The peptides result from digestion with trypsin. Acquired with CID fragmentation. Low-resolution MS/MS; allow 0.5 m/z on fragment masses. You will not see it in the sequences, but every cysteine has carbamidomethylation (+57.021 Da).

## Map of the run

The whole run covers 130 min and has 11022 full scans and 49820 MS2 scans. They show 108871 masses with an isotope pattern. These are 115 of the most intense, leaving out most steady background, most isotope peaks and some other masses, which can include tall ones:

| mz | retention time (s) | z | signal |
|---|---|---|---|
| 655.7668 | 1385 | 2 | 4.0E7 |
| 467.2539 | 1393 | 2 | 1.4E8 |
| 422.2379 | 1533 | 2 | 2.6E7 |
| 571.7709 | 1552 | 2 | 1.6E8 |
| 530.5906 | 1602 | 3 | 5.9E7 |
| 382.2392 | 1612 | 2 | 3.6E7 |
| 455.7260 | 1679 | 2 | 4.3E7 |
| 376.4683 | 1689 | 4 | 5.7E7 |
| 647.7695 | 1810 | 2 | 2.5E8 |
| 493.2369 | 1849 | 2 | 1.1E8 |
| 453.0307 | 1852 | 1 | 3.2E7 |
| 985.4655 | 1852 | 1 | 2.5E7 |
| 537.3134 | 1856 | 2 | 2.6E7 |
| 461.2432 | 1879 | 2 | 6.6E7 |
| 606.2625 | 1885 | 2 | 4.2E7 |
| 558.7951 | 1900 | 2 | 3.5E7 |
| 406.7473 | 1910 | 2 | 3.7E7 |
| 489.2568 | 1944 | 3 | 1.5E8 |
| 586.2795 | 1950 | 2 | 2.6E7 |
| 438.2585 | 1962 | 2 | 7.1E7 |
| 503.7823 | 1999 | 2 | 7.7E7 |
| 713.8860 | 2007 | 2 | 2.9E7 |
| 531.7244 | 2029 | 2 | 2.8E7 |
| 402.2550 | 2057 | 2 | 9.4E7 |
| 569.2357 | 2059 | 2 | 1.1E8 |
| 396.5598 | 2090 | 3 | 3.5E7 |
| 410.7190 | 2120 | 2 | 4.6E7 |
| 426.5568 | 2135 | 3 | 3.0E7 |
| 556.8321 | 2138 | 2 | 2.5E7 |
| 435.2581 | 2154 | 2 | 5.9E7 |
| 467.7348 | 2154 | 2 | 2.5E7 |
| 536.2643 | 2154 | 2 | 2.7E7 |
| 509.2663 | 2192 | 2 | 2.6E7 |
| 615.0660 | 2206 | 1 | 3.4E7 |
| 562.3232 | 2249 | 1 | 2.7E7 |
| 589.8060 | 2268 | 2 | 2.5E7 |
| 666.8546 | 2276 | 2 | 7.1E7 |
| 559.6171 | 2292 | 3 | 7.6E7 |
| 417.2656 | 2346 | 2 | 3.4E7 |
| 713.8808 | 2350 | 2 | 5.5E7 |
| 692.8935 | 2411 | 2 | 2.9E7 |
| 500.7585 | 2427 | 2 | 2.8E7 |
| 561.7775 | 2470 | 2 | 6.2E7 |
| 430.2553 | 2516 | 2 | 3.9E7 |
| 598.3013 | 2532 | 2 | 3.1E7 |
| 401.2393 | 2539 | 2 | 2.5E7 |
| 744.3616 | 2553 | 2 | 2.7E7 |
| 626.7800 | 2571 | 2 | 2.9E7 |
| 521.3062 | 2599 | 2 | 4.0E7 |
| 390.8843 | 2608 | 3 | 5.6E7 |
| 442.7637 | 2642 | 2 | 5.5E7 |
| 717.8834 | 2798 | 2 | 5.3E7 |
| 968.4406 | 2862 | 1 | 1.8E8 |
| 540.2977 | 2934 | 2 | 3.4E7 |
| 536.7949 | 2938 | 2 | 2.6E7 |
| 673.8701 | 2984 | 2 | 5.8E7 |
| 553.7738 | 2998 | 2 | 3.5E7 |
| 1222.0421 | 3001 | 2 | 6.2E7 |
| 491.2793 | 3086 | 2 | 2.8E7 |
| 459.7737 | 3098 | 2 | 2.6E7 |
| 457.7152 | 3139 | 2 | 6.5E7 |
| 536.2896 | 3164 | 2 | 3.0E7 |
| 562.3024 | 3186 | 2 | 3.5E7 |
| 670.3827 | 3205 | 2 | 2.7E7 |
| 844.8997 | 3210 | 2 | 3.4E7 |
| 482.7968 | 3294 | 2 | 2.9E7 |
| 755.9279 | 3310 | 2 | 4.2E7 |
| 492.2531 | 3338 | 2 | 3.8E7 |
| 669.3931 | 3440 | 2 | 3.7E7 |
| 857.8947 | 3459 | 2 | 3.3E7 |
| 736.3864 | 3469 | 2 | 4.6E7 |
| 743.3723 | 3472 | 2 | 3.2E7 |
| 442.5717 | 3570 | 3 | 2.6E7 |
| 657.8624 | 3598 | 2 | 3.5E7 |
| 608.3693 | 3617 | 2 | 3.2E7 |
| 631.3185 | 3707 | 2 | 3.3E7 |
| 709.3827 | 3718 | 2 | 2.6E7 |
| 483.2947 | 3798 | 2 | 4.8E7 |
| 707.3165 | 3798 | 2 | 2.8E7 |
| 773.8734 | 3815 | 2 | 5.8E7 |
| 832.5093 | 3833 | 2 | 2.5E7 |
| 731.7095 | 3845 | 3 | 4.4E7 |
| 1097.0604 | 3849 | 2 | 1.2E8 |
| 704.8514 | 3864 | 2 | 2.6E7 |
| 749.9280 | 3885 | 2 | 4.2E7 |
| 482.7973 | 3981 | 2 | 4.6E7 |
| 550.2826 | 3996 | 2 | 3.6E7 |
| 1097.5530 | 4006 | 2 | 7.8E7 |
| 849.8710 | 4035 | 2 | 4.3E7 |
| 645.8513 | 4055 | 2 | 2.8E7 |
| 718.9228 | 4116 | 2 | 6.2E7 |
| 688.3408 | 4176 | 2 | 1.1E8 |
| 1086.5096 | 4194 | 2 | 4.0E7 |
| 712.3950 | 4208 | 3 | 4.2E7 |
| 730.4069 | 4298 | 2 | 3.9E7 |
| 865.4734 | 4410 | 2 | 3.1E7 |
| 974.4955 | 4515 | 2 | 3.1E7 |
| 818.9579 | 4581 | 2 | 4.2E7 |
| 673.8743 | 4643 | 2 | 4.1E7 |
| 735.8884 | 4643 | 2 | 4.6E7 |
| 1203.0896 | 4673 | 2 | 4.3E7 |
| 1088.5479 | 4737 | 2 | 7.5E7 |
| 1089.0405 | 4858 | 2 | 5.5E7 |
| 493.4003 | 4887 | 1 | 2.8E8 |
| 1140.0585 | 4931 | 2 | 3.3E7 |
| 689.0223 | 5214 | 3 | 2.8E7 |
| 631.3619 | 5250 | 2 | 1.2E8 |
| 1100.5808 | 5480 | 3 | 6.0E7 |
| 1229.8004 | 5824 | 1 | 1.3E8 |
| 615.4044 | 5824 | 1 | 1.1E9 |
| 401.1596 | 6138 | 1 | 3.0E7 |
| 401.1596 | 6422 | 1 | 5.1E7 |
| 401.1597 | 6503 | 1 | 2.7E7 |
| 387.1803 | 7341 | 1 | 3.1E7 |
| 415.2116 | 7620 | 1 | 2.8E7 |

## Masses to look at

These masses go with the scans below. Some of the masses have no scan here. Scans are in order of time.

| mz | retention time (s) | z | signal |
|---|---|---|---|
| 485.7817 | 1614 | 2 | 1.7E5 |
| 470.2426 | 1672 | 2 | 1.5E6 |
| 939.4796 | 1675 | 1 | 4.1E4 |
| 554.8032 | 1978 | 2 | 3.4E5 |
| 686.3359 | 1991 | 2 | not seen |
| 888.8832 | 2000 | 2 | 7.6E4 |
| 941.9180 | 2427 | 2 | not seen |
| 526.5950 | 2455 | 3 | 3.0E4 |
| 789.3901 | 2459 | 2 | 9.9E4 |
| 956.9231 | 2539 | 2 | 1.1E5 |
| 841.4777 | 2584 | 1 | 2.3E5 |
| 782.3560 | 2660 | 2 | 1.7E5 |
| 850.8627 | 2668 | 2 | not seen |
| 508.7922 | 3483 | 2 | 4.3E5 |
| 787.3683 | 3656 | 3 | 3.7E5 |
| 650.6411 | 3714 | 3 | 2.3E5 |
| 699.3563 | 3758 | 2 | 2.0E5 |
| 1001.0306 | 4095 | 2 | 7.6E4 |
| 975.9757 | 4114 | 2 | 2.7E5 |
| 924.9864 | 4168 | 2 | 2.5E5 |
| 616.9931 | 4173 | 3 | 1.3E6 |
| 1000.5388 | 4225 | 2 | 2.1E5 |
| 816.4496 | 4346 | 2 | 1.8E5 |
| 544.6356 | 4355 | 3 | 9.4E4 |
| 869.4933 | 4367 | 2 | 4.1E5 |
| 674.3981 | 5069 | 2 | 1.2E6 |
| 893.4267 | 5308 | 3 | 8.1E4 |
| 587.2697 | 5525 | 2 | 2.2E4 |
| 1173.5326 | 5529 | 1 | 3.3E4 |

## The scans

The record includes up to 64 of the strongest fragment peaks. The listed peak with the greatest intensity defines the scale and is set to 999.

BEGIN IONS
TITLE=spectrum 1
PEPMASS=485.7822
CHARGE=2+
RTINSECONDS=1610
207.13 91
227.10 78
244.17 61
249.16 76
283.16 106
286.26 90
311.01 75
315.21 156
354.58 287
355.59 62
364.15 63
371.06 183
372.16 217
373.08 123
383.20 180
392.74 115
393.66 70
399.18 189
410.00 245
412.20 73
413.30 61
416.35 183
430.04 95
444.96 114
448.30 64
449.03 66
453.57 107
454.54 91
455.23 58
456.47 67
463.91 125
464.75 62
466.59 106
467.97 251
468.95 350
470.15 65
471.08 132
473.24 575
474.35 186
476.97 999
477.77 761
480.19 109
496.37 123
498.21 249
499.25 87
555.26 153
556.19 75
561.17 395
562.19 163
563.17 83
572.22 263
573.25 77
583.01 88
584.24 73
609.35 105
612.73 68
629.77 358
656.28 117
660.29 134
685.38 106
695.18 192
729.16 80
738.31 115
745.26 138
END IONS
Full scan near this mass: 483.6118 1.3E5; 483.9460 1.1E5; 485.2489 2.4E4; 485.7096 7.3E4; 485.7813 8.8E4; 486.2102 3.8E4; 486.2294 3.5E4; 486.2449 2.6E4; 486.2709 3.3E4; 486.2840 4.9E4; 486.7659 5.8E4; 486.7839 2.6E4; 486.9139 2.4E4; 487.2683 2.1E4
Interpretation: GDLLVGTPAK (prob. 75%) or anything else (prob. 25%)
Assignments:
m/z 315.21: y_3
m/z 399.18: b_4
m/z 416.35: y_4
m/z 455.23: y_5-H2O
m/z 473.24: y_5
m/z 474.35: y_5 iso1
m/z 476.97: precursor-H2O^2
m/z 480.19: b_5-H2O
m/z 498.21: b_5
m/z 499.25: b_5 iso1
m/z 555.26: b_6
m/z 556.19: b_6 iso1
m/z 572.22: y_6
m/z 573.25: y_6 iso1
m/z 656.28: b_7
m/z 685.38: y_7

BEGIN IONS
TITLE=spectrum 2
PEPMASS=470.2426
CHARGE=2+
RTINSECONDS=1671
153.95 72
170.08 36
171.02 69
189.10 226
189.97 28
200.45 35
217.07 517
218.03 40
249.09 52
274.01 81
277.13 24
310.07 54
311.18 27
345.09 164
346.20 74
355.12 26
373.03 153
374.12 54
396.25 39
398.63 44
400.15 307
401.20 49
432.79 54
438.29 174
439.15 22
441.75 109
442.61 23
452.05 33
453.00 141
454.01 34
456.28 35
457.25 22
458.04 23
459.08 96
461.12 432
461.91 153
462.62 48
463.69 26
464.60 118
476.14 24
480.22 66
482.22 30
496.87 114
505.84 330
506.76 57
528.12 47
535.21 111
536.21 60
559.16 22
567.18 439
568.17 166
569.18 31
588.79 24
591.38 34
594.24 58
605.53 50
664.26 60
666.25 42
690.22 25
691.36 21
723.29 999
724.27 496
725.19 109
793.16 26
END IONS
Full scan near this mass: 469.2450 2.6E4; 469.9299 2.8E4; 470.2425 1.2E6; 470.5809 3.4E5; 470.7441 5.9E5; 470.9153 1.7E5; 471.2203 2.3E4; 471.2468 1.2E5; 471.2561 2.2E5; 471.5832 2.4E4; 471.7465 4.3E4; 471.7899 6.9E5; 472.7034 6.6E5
Interpretation: SEGVSGLYK (prob. 85%) or anything else (prob. 15%)
Assignments:
m/z 189.10: a_2
m/z 217.07: b_2
m/z 274.01: b_3
m/z 310.07: y_2
m/z 345.09: a_4
m/z 355.12: b_4-H2O
m/z 373.03: b_4
m/z 374.12: b_4 iso1
m/z 461.12: precursor-H2O^2
m/z 480.22: y_4
m/z 567.18: y_5
m/z 568.17: y_5 iso1
m/z 666.25: y_6
m/z 723.29: y_7
m/z 724.27: y_7 iso1

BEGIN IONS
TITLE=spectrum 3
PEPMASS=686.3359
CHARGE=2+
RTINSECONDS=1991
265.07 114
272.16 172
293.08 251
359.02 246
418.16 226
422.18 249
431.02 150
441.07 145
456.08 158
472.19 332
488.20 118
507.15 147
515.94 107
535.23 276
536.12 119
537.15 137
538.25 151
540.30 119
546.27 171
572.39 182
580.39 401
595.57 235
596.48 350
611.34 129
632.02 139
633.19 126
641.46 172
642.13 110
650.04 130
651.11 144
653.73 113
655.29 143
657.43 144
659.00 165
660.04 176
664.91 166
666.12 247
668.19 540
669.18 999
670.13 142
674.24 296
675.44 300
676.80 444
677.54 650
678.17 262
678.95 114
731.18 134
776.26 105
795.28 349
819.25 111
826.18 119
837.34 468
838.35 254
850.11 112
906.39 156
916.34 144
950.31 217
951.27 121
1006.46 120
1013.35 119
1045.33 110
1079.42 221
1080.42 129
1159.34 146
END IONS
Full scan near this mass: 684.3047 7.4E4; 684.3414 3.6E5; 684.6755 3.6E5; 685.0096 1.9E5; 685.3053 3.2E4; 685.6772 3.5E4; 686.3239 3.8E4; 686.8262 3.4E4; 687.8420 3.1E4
Interpretation: VINEGQGWESPR (prob. 99%)
Assignments:
m/z 272.16: y_2
m/z 359.02: y_3
m/z 456.08: b_4
m/z 488.20: y_4
m/z 580.39: y_10^2
m/z 641.46: b_6
m/z 674.24: y_5
m/z 677.54: precursor-H2O^2
m/z 731.18: y_6
m/z 916.34: y_8
m/z 1013.35: b_9
m/z 1045.33: y_9
m/z 1159.34: y_10

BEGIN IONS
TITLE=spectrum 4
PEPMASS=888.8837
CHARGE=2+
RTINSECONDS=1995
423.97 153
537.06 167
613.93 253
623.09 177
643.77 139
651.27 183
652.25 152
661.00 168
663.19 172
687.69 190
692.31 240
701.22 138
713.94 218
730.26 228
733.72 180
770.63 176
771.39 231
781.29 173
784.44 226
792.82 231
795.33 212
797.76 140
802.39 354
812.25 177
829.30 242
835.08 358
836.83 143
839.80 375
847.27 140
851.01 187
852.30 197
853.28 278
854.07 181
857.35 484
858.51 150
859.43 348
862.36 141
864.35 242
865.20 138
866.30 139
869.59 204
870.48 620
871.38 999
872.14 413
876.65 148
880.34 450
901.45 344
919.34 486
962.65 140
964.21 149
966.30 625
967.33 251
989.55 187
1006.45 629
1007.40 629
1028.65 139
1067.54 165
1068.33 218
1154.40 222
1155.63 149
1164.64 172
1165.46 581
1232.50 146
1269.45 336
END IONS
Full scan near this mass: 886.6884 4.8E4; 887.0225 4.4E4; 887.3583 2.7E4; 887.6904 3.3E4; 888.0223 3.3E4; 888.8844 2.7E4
Interpretation: SSTTMDSTADENLNYK (prob. 99%)
Assignments:
m/z 623.09: b_6
m/z 651.27: y_5
m/z 692.31: b_7-H2O
m/z 864.35: b_9-H2O
m/z 865.20: b_9-H2O iso1
m/z 966.30: y_8
m/z 967.33: y_8 iso1
m/z 1067.54: y_9
m/z 1154.40: y_10
m/z 1269.45: y_11

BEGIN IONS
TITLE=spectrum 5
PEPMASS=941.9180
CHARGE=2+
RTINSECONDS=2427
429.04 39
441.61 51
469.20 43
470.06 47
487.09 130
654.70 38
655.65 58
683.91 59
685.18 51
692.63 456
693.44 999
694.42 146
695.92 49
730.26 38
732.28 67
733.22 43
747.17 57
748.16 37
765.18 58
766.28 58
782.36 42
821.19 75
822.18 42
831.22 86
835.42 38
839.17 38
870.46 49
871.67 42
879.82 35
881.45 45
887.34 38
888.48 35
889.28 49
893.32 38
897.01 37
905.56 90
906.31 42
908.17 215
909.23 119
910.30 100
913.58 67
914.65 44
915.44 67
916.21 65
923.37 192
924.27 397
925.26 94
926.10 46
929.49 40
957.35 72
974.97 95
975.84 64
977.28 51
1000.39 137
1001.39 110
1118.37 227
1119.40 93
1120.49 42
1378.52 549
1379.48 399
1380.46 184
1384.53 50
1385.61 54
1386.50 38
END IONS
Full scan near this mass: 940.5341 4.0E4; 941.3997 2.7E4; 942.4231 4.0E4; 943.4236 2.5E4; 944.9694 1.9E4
Interpretation: CGTSVPYPISPNTDCSK (prob. 90%)
Assignments:
m/z 487.09: b_5-H2O
m/z 747.17: b_7-H2O
m/z 765.18: b_7
m/z 821.19: y_7
m/z 822.18: y_7 iso1
m/z 908.17: y_8
m/z 909.23: y_8 iso1
m/z 957.35: b_9-H2O
m/z 1118.37: y_10
m/z 1119.40: y_10 iso1
m/z 1378.52: y_12
m/z 1379.48: y_12 iso1

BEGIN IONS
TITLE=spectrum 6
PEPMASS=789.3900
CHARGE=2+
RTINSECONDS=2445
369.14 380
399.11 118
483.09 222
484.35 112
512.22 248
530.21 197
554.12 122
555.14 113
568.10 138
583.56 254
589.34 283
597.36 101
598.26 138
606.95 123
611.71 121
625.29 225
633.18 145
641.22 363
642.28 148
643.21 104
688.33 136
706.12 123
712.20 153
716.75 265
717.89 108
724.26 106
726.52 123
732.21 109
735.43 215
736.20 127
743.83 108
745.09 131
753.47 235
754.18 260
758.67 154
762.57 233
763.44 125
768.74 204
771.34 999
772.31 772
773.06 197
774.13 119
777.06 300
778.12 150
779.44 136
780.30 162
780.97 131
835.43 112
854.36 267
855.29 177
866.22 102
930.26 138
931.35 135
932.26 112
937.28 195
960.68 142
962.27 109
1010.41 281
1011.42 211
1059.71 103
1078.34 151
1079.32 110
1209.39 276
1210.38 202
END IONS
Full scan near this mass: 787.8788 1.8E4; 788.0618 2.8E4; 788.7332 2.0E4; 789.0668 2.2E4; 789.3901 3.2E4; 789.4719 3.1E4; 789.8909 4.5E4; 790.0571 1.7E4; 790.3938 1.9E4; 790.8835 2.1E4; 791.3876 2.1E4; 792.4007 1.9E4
Interpretation: M[Oxidation]GSYLGVAAASANPPR (prob. 99%)
Assignments:
m/z 369.14: y_3
m/z 483.09: y_4
m/z 554.12: y_5
m/z 568.10: b_5
m/z 625.29: b_6
m/z 641.22: y_6
m/z 642.28: y_6 iso1
m/z 706.12: b_7-H2O
m/z 712.20: y_7
m/z 724.26: b_7
m/z 780.30: precursor-H2O^2
m/z 854.36: y_9
m/z 855.29: y_9 iso1
m/z 866.22: b_9
m/z 937.28: b_10
m/z 1010.41: y_11
m/z 1011.42: y_11 iso1
m/z 1209.39: b_13
m/z 1210.38: b_13 iso1

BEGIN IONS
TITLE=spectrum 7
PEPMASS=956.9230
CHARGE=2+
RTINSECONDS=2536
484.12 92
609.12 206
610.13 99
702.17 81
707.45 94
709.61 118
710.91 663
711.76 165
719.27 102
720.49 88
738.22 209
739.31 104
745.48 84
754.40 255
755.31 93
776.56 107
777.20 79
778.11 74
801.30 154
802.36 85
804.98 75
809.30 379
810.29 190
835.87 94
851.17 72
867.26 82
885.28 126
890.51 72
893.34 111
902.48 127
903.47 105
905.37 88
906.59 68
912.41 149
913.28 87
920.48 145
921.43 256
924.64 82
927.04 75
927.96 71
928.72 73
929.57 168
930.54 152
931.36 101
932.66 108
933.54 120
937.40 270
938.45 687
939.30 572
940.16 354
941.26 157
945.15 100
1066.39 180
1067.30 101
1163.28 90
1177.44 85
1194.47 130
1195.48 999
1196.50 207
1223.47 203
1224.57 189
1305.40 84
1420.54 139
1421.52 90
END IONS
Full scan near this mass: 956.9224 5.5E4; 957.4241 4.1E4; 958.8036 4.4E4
Interpretation: [Gln->pyro-Glu]-QMYSPEQEKAEYEAAR (prob. 99%)
Assignments:
m/z 609.12: y_5
m/z 610.13: y_5 iso1
m/z 702.17: b_6-NH3
m/z 710.91: y_12^2
m/z 719.27: b_6
m/z 738.22: y_6
m/z 739.31: y_6 iso1
m/z 754.40: y_13^2
m/z 809.30: y_7
m/z 810.29: y_7 iso1
m/z 835.87: y_14^2
m/z 937.40: y_8
m/z 1066.39: y_9
m/z 1067.30: y_9 iso1
m/z 1177.44: y_10-NH3
m/z 1194.47: y_10
m/z 1420.54: y_12
m/z 1421.52: y_12 iso1

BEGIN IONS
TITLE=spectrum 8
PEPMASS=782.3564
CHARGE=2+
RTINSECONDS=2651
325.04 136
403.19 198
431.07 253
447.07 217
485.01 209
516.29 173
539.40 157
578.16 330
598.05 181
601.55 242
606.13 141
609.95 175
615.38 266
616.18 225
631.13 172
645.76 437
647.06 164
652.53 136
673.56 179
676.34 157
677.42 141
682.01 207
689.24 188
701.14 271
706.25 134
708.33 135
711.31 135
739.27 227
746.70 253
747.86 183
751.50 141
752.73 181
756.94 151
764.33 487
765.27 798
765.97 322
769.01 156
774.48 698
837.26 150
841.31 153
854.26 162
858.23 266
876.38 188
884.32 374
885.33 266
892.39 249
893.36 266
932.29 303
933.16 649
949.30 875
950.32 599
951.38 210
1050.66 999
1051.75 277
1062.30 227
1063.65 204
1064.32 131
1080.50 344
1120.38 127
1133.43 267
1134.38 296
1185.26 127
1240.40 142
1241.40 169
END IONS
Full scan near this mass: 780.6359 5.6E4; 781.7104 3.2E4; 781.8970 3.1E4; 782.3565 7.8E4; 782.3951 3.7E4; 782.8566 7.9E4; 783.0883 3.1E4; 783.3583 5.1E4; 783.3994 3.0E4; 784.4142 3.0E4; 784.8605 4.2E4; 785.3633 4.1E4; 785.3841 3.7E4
Interpretation: GCNVALGWQGNMEK (prob. 99%)
Assignments:
m/z 431.07: b_4
m/z 485.01: b_5-NH3
m/z 578.16: y_5
m/z 689.24: y_6-NH3
m/z 706.25: y_6
m/z 841.31: b_8-NH3
m/z 858.23: b_8
m/z 892.39: y_7
m/z 932.29: y_8-NH3
m/z 949.30: y_8
m/z 950.32: y_8 iso1
m/z 1062.30: y_9
m/z 1133.43: y_10

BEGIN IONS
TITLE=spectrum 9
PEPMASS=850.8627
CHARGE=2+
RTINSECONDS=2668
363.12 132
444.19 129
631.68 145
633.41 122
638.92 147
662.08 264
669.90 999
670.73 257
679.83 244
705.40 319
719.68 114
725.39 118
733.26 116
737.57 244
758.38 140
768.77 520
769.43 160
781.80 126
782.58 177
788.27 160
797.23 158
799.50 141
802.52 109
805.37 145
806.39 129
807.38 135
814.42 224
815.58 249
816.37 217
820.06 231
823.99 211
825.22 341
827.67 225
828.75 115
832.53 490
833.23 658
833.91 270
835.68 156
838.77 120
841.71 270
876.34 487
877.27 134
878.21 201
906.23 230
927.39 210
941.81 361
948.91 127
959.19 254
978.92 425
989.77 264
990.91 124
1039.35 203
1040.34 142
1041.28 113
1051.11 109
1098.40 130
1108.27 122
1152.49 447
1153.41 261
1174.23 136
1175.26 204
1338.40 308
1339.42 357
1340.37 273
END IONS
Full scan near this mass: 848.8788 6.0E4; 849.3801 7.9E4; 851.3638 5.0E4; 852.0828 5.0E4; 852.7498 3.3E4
Interpretation: AGYAPSDYPSDSEWR (prob. 90%)
Assignments:
m/z 363.12: b_4
m/z 662.08: b_7
m/z 669.90: y_11^2
m/z 705.40: y_12^2
m/z 797.23: a_8
m/z 825.22: b_8
m/z 841.71: precursor-H2O^2
m/z 876.34: y_7
m/z 877.27: y_7 iso1
m/z 1039.35: y_8
m/z 1040.34: y_8 iso1
m/z 1338.40: y_11

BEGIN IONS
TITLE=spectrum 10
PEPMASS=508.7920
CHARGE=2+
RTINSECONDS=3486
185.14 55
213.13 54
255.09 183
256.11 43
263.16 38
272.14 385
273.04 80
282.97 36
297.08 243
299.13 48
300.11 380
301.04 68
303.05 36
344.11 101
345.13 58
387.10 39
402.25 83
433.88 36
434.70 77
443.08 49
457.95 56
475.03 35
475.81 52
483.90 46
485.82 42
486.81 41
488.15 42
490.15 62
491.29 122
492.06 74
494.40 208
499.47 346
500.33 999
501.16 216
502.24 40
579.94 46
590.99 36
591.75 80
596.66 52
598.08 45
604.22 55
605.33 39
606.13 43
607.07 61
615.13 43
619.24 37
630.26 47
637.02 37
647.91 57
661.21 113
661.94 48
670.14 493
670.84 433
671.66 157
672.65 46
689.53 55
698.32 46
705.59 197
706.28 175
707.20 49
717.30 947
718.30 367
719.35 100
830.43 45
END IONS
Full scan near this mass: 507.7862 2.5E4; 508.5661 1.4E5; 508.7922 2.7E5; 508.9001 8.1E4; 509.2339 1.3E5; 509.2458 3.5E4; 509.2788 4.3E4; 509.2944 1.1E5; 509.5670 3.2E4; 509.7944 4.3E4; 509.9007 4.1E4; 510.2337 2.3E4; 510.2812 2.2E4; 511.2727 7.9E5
Interpretation: WLSLDVGVK (prob. 95%)
Assignments:
m/z 272.14: a_2
m/z 300.11: b_2
m/z 303.05: y_3
m/z 387.10: b_3
m/z 402.25: y_4
m/z 499.47: precursor-H2O^2
m/z 630.26: y_6
m/z 717.30: y_7
m/z 718.30: y_7 iso1
m/z 830.43: y_8

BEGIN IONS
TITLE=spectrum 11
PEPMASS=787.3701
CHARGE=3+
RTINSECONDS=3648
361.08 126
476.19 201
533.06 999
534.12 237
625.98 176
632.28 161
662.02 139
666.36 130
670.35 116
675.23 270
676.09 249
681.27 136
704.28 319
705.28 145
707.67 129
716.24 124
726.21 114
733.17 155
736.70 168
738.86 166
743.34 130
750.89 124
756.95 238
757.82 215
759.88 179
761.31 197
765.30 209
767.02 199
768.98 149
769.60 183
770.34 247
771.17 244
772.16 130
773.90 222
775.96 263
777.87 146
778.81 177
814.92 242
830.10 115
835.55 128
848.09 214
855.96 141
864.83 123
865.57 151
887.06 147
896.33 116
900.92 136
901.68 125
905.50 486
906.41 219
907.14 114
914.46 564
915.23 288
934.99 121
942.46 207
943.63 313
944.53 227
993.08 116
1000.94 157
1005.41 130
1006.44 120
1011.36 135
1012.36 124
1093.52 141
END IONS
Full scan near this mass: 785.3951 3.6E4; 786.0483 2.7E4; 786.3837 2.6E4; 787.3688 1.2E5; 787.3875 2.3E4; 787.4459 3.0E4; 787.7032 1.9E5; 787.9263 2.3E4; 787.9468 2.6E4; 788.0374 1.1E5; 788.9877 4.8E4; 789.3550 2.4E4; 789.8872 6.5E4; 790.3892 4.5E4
Interpretation: YEELPEKFDVVYDTVGDGER (prob. 99%)
Assignments:
m/z 361.08: y_3
m/z 476.19: y_4
m/z 533.06: y_5
m/z 534.12: y_5 iso1
m/z 625.98: b_10^2
m/z 632.28: y_6 or b_5
m/z 675.23: b_11^2
m/z 756.95: b_12^2
m/z 761.31: b_6
m/z 864.83: b_14^2 or y_15^2
m/z 905.50: b_15-H2O^2
m/z 914.46: b_15^2
m/z 1011.36: y_9
m/z 1093.52: b_19^2

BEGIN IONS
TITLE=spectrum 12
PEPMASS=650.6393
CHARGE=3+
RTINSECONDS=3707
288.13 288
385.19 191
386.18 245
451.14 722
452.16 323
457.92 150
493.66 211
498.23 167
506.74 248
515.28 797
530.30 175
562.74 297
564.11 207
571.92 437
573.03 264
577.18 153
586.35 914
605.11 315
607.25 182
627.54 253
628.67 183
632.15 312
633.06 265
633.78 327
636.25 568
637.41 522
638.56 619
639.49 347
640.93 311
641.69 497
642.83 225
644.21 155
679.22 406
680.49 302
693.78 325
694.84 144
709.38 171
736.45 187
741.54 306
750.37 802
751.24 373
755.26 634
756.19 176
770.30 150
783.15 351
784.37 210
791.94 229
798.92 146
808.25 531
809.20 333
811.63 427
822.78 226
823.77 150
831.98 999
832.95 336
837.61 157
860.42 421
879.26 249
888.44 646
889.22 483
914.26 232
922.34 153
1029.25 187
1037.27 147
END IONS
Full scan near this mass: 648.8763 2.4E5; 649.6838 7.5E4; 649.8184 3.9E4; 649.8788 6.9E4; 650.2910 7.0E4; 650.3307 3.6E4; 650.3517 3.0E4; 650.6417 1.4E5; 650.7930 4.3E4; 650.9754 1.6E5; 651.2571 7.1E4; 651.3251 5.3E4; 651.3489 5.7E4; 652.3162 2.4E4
Interpretation: HVAETMNMDLEDLYIR (prob. 99%)
Assignments:
m/z 288.13: y_2
m/z 451.14: y_3
m/z 457.92: b_8^2
m/z 515.28: b_9^2
m/z 562.74: b_10-H2O^2
m/z 564.11: y_4
m/z 571.92: b_10^2
m/z 636.25: b_11^2
m/z 641.69: y_10^2
m/z 679.22: y_5
m/z 693.78: b_12^2
m/z 750.37: b_13^2
m/z 783.15: b_7
m/z 808.25: y_6
m/z 809.20: y_6 iso1
m/z 822.78: b_14-H2O^2
m/z 831.98: b_14^2
m/z 879.26: b_15-H2O^2
m/z 888.44: b_15^2
m/z 914.26: b_8
m/z 1029.25: b_9

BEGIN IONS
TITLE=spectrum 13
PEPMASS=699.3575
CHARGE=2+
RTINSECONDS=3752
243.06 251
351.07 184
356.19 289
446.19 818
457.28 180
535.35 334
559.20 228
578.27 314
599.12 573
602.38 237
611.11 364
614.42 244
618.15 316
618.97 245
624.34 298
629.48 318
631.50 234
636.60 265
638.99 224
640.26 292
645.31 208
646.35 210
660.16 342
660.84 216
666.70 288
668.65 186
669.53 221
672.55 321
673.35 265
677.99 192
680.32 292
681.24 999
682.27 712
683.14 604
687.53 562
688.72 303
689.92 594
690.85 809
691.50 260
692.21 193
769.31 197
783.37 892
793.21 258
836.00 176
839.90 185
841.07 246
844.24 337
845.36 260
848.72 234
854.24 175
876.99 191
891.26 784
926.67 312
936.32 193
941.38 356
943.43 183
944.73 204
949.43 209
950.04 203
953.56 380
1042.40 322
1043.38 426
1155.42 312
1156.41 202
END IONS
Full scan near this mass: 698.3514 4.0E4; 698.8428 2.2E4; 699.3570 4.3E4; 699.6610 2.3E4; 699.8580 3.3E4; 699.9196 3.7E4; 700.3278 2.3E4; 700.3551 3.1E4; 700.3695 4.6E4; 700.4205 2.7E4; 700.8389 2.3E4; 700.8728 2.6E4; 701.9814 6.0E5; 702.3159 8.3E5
Interpretation: NQLTGDASFLFGK (prob. 55%) or anything else (prob. 45%)
Assignments:
m/z 243.06: b_2
m/z 351.07: y_3
m/z 356.19: b_3
m/z 446.19: y_4-H2O
m/z 457.28: b_4
m/z 578.27: y_11^2
m/z 611.11: y_5
m/z 680.32: y_6-H2O
m/z 689.92: precursor-H2O^2
m/z 769.31: y_7
m/z 941.38: y_9
m/z 1042.40: y_10
m/z 1155.42: y_11
m/z 1156.41: y_11 iso1

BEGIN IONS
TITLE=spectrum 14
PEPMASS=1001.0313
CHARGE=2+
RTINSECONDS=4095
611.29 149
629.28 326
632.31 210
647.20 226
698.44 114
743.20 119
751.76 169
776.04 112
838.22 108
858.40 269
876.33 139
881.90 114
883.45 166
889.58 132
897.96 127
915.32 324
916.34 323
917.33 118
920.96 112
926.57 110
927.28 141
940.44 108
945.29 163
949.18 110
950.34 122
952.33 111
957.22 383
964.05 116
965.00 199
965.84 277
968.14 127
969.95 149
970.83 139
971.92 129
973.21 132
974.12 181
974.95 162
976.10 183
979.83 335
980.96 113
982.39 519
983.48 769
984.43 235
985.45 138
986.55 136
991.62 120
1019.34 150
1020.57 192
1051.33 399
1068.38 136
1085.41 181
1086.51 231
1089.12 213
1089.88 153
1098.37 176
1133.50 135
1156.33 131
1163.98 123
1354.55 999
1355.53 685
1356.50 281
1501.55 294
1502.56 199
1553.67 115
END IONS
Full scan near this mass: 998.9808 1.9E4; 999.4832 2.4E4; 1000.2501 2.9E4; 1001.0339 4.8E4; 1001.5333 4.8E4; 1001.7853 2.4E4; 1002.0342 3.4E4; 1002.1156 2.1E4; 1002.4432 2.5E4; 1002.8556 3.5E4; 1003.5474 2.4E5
Interpretation: ITATLFPGDGIGPEIAN[Deamidated]SVK (prob. 75%) or anything else (prob. 25%)
Assignments:
m/z 629.28: b_6-H2O or y_13^2
m/z 632.31: y_6
m/z 647.20: b_6
m/z 858.40: y_8 or y_17^2
m/z 915.32: y_9
m/z 1068.38: y_11-NH3 or b_11-H2O
m/z 1085.41: y_11
m/z 1086.51: b_11
m/z 1354.55: y_14
m/z 1355.53: y_14 iso1
m/z 1501.55: y_15
m/z 1502.56: y_15 iso1
m/z 1553.67: b_16

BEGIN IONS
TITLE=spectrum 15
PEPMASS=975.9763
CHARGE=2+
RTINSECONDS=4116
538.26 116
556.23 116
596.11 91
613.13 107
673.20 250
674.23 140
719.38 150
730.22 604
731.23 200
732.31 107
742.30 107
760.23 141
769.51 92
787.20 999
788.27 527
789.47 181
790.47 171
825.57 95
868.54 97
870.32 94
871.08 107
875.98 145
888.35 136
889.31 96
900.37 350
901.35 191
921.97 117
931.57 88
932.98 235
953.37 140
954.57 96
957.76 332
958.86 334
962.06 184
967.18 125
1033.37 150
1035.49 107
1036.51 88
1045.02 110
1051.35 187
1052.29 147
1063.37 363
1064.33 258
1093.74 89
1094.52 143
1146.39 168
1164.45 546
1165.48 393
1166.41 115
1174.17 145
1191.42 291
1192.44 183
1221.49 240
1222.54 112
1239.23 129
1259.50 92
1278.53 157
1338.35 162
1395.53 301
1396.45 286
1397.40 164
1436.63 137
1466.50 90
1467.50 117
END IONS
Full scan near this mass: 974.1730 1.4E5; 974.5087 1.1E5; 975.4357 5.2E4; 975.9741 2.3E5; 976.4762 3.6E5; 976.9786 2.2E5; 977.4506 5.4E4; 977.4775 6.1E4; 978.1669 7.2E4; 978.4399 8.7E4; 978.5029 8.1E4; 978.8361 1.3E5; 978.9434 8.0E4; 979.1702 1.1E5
Interpretation: ELELAGFQYLGGPEDGQK (prob. 99%)
Assignments:
m/z 538.26: b_5-H2O
m/z 556.23: b_5
m/z 613.13: b_6
m/z 673.20: y_6
m/z 674.23: y_6 iso1
m/z 730.22: y_7
m/z 731.23: y_7 iso1
m/z 742.30: b_7-H2O
m/z 760.23: b_7
m/z 787.20: y_8
m/z 788.27: y_8 iso1
m/z 870.32: b_8-H2O
m/z 888.35: b_8
m/z 889.31: b_8 iso1
m/z 900.37: y_9
m/z 901.35: y_9 iso1
m/z 1033.37: b_9-H2O
m/z 1051.35: b_9
m/z 1052.29: b_9 iso1
m/z 1063.37: y_10
m/z 1064.33: y_10 iso1
m/z 1146.39: b_10-H2O
m/z 1164.45: b_10
m/z 1165.48: b_10 iso1
m/z 1191.42: y_11
m/z 1192.44: y_11 iso1
m/z 1221.49: b_11
m/z 1222.54: b_11 iso1
m/z 1278.53: b_12
m/z 1395.53: y_13
m/z 1396.45: y_13 iso1
m/z 1466.50: y_14

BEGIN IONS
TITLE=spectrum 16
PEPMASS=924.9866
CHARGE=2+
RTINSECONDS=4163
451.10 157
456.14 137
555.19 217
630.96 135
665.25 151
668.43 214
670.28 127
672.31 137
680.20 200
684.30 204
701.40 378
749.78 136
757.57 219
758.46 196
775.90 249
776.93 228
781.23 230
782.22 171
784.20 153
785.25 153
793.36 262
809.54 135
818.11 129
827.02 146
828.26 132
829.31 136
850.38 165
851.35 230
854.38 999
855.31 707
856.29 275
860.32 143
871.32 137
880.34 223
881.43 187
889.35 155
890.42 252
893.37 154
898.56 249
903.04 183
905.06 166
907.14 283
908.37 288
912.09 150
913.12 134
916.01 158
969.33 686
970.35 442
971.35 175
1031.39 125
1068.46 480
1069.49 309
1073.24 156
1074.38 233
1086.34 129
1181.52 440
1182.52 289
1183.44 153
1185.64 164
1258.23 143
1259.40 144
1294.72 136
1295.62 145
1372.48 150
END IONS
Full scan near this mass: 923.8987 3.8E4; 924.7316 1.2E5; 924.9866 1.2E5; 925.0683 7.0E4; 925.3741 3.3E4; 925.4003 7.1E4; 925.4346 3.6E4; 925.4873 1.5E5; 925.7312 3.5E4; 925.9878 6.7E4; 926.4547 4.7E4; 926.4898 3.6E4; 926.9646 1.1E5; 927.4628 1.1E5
Interpretation: YYEVILVDPFHNAIR (prob. 99%)
Assignments:
m/z 456.14: b_3
m/z 555.19: b_4
m/z 668.43: b_5
m/z 781.23: b_6
m/z 854.38: y_7
m/z 855.31: y_7 iso1
m/z 880.34: b_7
m/z 916.01: precursor-H2O^2
m/z 969.33: y_8
m/z 970.35: y_8 iso1
m/z 1068.46: y_9
m/z 1069.49: y_9 iso1
m/z 1074.38: b_9-H2O
m/z 1181.52: y_10
m/z 1182.52: y_10 iso1
m/z 1294.72: y_11

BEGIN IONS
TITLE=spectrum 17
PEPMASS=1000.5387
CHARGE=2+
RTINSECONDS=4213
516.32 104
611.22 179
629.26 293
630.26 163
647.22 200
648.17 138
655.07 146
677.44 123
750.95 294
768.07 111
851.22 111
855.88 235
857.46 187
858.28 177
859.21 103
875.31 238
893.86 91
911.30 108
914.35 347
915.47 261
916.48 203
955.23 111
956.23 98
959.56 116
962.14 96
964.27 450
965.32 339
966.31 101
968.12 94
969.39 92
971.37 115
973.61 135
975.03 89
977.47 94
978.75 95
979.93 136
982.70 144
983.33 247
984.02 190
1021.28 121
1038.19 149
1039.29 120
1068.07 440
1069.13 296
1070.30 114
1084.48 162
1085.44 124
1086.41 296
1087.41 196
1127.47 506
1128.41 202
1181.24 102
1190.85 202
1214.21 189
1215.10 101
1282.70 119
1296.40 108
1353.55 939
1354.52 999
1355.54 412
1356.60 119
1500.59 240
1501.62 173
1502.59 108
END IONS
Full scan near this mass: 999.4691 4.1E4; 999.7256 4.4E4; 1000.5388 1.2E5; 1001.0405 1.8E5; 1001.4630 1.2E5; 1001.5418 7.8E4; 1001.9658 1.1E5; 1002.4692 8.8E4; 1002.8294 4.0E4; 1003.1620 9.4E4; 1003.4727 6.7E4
Interpretation: ITATLFPGDGIGPEIANSVK (prob. 90%)
Assignments:
m/z 629.26: b_6-H2O
m/z 647.22: b_6
m/z 677.44: y_14^2
m/z 750.95: y_15^2
m/z 857.46: y_8
m/z 914.35: y_9
m/z 915.47: y_9 iso1
m/z 1084.48: y_11
m/z 1085.44: y_11 iso1
m/z 1086.41: b_11
m/z 1087.41: b_11 iso1
m/z 1353.55: y_14
m/z 1354.52: y_14 iso1
m/z 1500.59: y_15
m/z 1501.62: y_15 iso1

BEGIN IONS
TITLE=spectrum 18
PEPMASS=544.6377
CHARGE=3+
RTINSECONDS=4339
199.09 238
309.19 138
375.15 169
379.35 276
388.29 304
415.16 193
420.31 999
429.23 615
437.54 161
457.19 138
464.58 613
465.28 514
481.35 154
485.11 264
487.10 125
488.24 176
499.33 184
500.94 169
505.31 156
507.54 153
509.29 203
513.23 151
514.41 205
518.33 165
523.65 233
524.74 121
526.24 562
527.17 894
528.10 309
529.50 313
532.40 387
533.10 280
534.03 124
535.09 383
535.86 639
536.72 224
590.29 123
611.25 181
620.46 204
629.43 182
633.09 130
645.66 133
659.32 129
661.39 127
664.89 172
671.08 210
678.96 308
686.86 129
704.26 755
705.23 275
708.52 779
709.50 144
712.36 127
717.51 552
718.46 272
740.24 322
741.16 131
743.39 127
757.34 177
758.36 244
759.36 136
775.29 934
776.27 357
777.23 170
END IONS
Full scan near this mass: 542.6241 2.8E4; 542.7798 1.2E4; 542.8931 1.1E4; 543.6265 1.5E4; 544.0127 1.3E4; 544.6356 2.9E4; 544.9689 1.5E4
Interpretation: VVLVMESVADTLVEK (prob. 99%)
Assignments:
m/z 199.09: b_2
m/z 375.15: y_3
m/z 388.29: y_7^2
m/z 420.31: b_8-H2O^2
m/z 429.23: b_8^2
m/z 464.58: b_9^2
m/z 481.35: y_9^2
m/z 488.24: y_4
m/z 611.25: y_11^2
m/z 629.43: b_12^2
m/z 678.96: b_13^2
m/z 704.26: y_6
m/z 705.23: y_6 iso1
m/z 717.51: y_13^2
m/z 743.39: b_14^2
m/z 758.36: b_7
m/z 759.36: b_7 iso1
m/z 775.29: y_7
m/z 776.27: y_7 iso1

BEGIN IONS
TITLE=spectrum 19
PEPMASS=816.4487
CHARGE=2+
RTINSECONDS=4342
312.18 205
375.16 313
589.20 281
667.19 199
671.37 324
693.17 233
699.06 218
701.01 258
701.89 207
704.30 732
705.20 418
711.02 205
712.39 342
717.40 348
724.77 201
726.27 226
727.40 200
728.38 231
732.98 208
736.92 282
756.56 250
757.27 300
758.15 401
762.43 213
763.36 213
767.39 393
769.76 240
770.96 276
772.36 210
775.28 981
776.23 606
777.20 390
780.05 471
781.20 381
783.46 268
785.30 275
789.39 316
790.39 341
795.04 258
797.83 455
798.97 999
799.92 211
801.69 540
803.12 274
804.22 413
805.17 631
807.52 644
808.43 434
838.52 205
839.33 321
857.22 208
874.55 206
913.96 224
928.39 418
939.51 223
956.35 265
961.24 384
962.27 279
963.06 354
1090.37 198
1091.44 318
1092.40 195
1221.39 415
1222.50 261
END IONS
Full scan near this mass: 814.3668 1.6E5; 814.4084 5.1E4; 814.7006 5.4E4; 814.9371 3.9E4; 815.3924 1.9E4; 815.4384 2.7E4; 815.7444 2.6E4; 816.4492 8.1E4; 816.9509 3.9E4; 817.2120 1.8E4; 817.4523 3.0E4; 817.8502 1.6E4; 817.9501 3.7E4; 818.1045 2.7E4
Same neutral mass as scan 18, at another charge and at about the same time. Shared peaks include scan 18's b_7, y_3, y_6, y_7 and y_13^2.
Interpretation: VVLVMESVADTLVEK (prob. 99%)
Assignments:
m/z 312.18: b_3
m/z 375.16: y_3
m/z 589.20: y_5
m/z 671.37: b_6
m/z 704.30: y_6
m/z 705.20: y_6 iso1
m/z 717.40: y_13^2
m/z 758.15: b_7
m/z 775.28: y_7
m/z 776.23: y_7 iso1
m/z 807.52: precursor-H2O^2
m/z 839.33: b_8-H2O
m/z 857.22: b_8
m/z 874.55: y_8
m/z 928.39: b_9
m/z 961.24: y_9
m/z 962.27: y_9 iso1
m/z 1090.37: y_10
m/z 1221.39: y_11
m/z 1222.50: y_11 iso1

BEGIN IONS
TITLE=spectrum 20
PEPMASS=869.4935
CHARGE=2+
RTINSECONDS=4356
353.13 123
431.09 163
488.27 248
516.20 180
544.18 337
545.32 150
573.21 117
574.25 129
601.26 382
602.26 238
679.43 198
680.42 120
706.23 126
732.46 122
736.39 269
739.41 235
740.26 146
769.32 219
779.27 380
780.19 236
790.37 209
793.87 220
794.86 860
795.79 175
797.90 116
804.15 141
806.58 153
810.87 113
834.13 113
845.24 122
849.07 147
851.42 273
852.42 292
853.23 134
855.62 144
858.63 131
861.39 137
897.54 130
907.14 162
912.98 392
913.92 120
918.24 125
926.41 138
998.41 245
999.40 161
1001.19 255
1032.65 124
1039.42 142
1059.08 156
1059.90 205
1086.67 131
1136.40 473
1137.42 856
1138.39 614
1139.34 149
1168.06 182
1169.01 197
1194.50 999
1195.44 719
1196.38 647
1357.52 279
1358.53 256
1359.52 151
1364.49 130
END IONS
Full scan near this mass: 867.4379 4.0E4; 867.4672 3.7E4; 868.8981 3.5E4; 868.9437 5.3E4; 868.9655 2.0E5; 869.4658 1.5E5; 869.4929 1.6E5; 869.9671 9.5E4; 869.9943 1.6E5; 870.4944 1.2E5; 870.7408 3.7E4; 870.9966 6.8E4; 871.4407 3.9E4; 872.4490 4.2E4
Interpretation: IPAVYPVGPILELDNK (prob. 90%)
Assignments:
m/z 353.13: a_4
m/z 516.20: a_5
m/z 544.18: b_5
m/z 545.32: b_5 iso1
m/z 679.43: y_12^2
m/z 779.27: b_8-H2O
m/z 780.19: b_8-H2O iso1
m/z 998.41: y_9
m/z 999.40: y_9 iso1
m/z 1194.50: y_11
m/z 1195.44: y_11 iso1
m/z 1357.52: y_12
m/z 1358.53: y_12 iso1

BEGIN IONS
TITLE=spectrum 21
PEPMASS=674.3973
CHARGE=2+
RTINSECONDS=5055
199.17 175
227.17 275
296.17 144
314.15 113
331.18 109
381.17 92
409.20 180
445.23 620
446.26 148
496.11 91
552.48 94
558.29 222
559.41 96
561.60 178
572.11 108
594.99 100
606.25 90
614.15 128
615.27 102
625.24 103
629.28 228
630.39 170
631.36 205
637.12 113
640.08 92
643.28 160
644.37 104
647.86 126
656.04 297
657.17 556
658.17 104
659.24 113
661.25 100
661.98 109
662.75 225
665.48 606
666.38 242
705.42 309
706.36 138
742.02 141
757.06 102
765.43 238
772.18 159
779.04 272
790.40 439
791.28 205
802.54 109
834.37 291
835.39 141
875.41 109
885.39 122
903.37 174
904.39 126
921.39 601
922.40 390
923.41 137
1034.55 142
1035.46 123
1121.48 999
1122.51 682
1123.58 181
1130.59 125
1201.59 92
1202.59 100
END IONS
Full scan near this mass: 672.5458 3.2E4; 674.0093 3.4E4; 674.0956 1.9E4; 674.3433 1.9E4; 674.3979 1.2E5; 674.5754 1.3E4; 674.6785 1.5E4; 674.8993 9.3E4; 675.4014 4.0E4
Interpretation: LISLSEFLNLAK (prob. 99%)
Assignments:
m/z 199.17: a_2
m/z 227.17: b_2
m/z 296.17: b_3-H2O
m/z 314.15: b_3
m/z 331.18: y_3
m/z 409.20: b_4-H2O
m/z 445.23: y_4
m/z 446.26: y_4 iso1
m/z 558.29: y_5
m/z 559.41: y_5 iso1
m/z 625.24: b_6-H2O
m/z 643.28: b_6
m/z 665.48: precursor-H2O^2
m/z 705.42: y_6
m/z 706.36: y_6 iso1
m/z 790.40: b_7
m/z 791.28: b_7 iso1
m/z 834.37: y_7
m/z 835.39: y_7 iso1
m/z 885.39: b_8-H2O
m/z 903.37: b_8
m/z 921.39: y_8
m/z 922.40: y_8 iso1
m/z 1034.55: y_9
m/z 1121.48: y_10
m/z 1122.51: y_10 iso1
m/z 1130.59: b_10
m/z 1201.59: b_11

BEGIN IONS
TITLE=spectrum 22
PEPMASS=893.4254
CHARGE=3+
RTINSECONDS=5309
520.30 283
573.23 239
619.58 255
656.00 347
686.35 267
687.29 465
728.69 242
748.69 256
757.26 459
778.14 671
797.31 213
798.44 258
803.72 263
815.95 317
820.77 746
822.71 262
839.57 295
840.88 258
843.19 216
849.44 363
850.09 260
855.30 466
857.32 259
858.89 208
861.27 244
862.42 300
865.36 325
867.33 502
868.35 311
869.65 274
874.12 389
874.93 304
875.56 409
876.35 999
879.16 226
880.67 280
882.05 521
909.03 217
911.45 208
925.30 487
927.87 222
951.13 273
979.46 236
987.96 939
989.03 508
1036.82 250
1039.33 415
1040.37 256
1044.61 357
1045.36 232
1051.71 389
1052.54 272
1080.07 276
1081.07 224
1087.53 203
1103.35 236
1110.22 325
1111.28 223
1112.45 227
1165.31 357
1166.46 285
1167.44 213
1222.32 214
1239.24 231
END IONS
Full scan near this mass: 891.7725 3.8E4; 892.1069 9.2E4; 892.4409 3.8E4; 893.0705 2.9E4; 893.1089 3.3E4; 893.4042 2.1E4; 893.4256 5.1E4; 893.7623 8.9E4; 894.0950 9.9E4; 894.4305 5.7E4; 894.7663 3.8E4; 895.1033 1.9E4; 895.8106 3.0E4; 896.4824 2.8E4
Interpretation: LAATYALYNALGFAQANFNNDMER (prob. 99%)
Assignments:
m/z 520.30: y_8^2 or b_5
m/z 728.69: y_12^2
m/z 757.26: y_13^2
m/z 778.14: y_6
m/z 820.77: b_16^2
m/z 849.44: y_15^2
m/z 867.33: b_8
m/z 868.35: b_8 iso1
m/z 925.30: y_7
m/z 951.13: b_18^2
m/z 987.96: y_17^2
m/z 1039.33: y_8
m/z 1040.37: y_8 iso1
m/z 1044.61: y_18^2
m/z 1080.07: y_19^2
m/z 1110.22: y_9
m/z 1111.28: y_9 iso1

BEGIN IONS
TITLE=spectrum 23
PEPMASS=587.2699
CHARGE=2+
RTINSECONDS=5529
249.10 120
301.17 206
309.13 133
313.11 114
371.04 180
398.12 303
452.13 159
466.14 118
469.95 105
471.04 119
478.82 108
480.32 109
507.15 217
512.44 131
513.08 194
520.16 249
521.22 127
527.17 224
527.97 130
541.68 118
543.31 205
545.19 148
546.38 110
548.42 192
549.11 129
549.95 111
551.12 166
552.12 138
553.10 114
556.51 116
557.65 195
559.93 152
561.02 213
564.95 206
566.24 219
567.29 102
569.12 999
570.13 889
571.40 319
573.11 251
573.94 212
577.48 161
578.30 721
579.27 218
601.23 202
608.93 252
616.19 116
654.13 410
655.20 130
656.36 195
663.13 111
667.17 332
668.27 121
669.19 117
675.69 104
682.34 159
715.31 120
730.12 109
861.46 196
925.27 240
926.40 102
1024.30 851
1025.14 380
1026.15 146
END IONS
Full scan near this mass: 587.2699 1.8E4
Interpretation: FLDMFGDVVM (prob. 95%)
Assignments:
m/z 249.10: y_2
m/z 507.15: b_4
m/z 520.16: y_5
m/z 578.30: precursor-H2O^2
m/z 654.13: b_5
m/z 655.20: b_5 iso1
m/z 667.17: y_6
m/z 668.27: y_6 iso1
m/z 925.27: b_8
m/z 926.40: b_8 iso1
m/z 1024.30: b_9
m/z 1025.14: b_9 iso1

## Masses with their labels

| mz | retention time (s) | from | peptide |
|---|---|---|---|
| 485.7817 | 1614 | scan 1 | GDLLVGTPAK (uncertain) |
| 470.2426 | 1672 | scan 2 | SEGVSGLYK |
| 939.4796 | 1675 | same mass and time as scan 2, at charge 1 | SEGVSGLYK |
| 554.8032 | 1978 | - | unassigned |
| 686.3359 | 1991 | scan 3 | VINEGQGWESPR |
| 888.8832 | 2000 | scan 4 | SSTTMDSTADENLNYK |
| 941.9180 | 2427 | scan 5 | CGTSVPYPISPNTDCSK |
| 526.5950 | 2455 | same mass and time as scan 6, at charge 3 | M[Oxidation]GSYLGVAAASANPPR |
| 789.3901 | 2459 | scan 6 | M[Oxidation]GSYLGVAAASANPPR |
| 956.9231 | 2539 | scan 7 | [Gln->pyro-Glu]-QMYSPEQEKAEYEAAR |
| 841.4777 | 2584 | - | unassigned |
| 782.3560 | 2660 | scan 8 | GCNVALGWQGNMEK |
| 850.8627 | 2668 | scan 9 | AGYAPSDYPSDSEWR |
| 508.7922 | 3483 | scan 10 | WLSLDVGVK |
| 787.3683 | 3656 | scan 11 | YEELPEKFDVVYDTVGDGER |
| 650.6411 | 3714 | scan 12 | HVAETMNMDLEDLYIR |
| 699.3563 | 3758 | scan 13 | NQLTGDASFLFGK (uncertain) |
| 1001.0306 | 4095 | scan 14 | ITATLFPGDGIGPEIAN[Deamidated]SVK (uncertain) |
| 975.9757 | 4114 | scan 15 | ELELAGFQYLGGPEDGQK |
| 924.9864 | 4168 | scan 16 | YYEVILVDPFHNAIR |
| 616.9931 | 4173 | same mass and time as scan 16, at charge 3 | YYEVILVDPFHNAIR |
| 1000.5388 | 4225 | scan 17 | ITATLFPGDGIGPEIANSVK |
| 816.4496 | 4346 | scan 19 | VVLVMESVADTLVEK |
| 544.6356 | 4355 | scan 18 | VVLVMESVADTLVEK |
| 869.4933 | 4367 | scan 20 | IPAVYPVGPILELDNK |
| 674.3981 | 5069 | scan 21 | LISLSEFLNLAK |
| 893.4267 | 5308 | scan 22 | LAATYALYNALGFAQANFNNDMER |
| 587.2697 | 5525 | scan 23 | FLDMFGDVVM |
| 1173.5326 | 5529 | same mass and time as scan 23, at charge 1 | FLDMFGDVVM |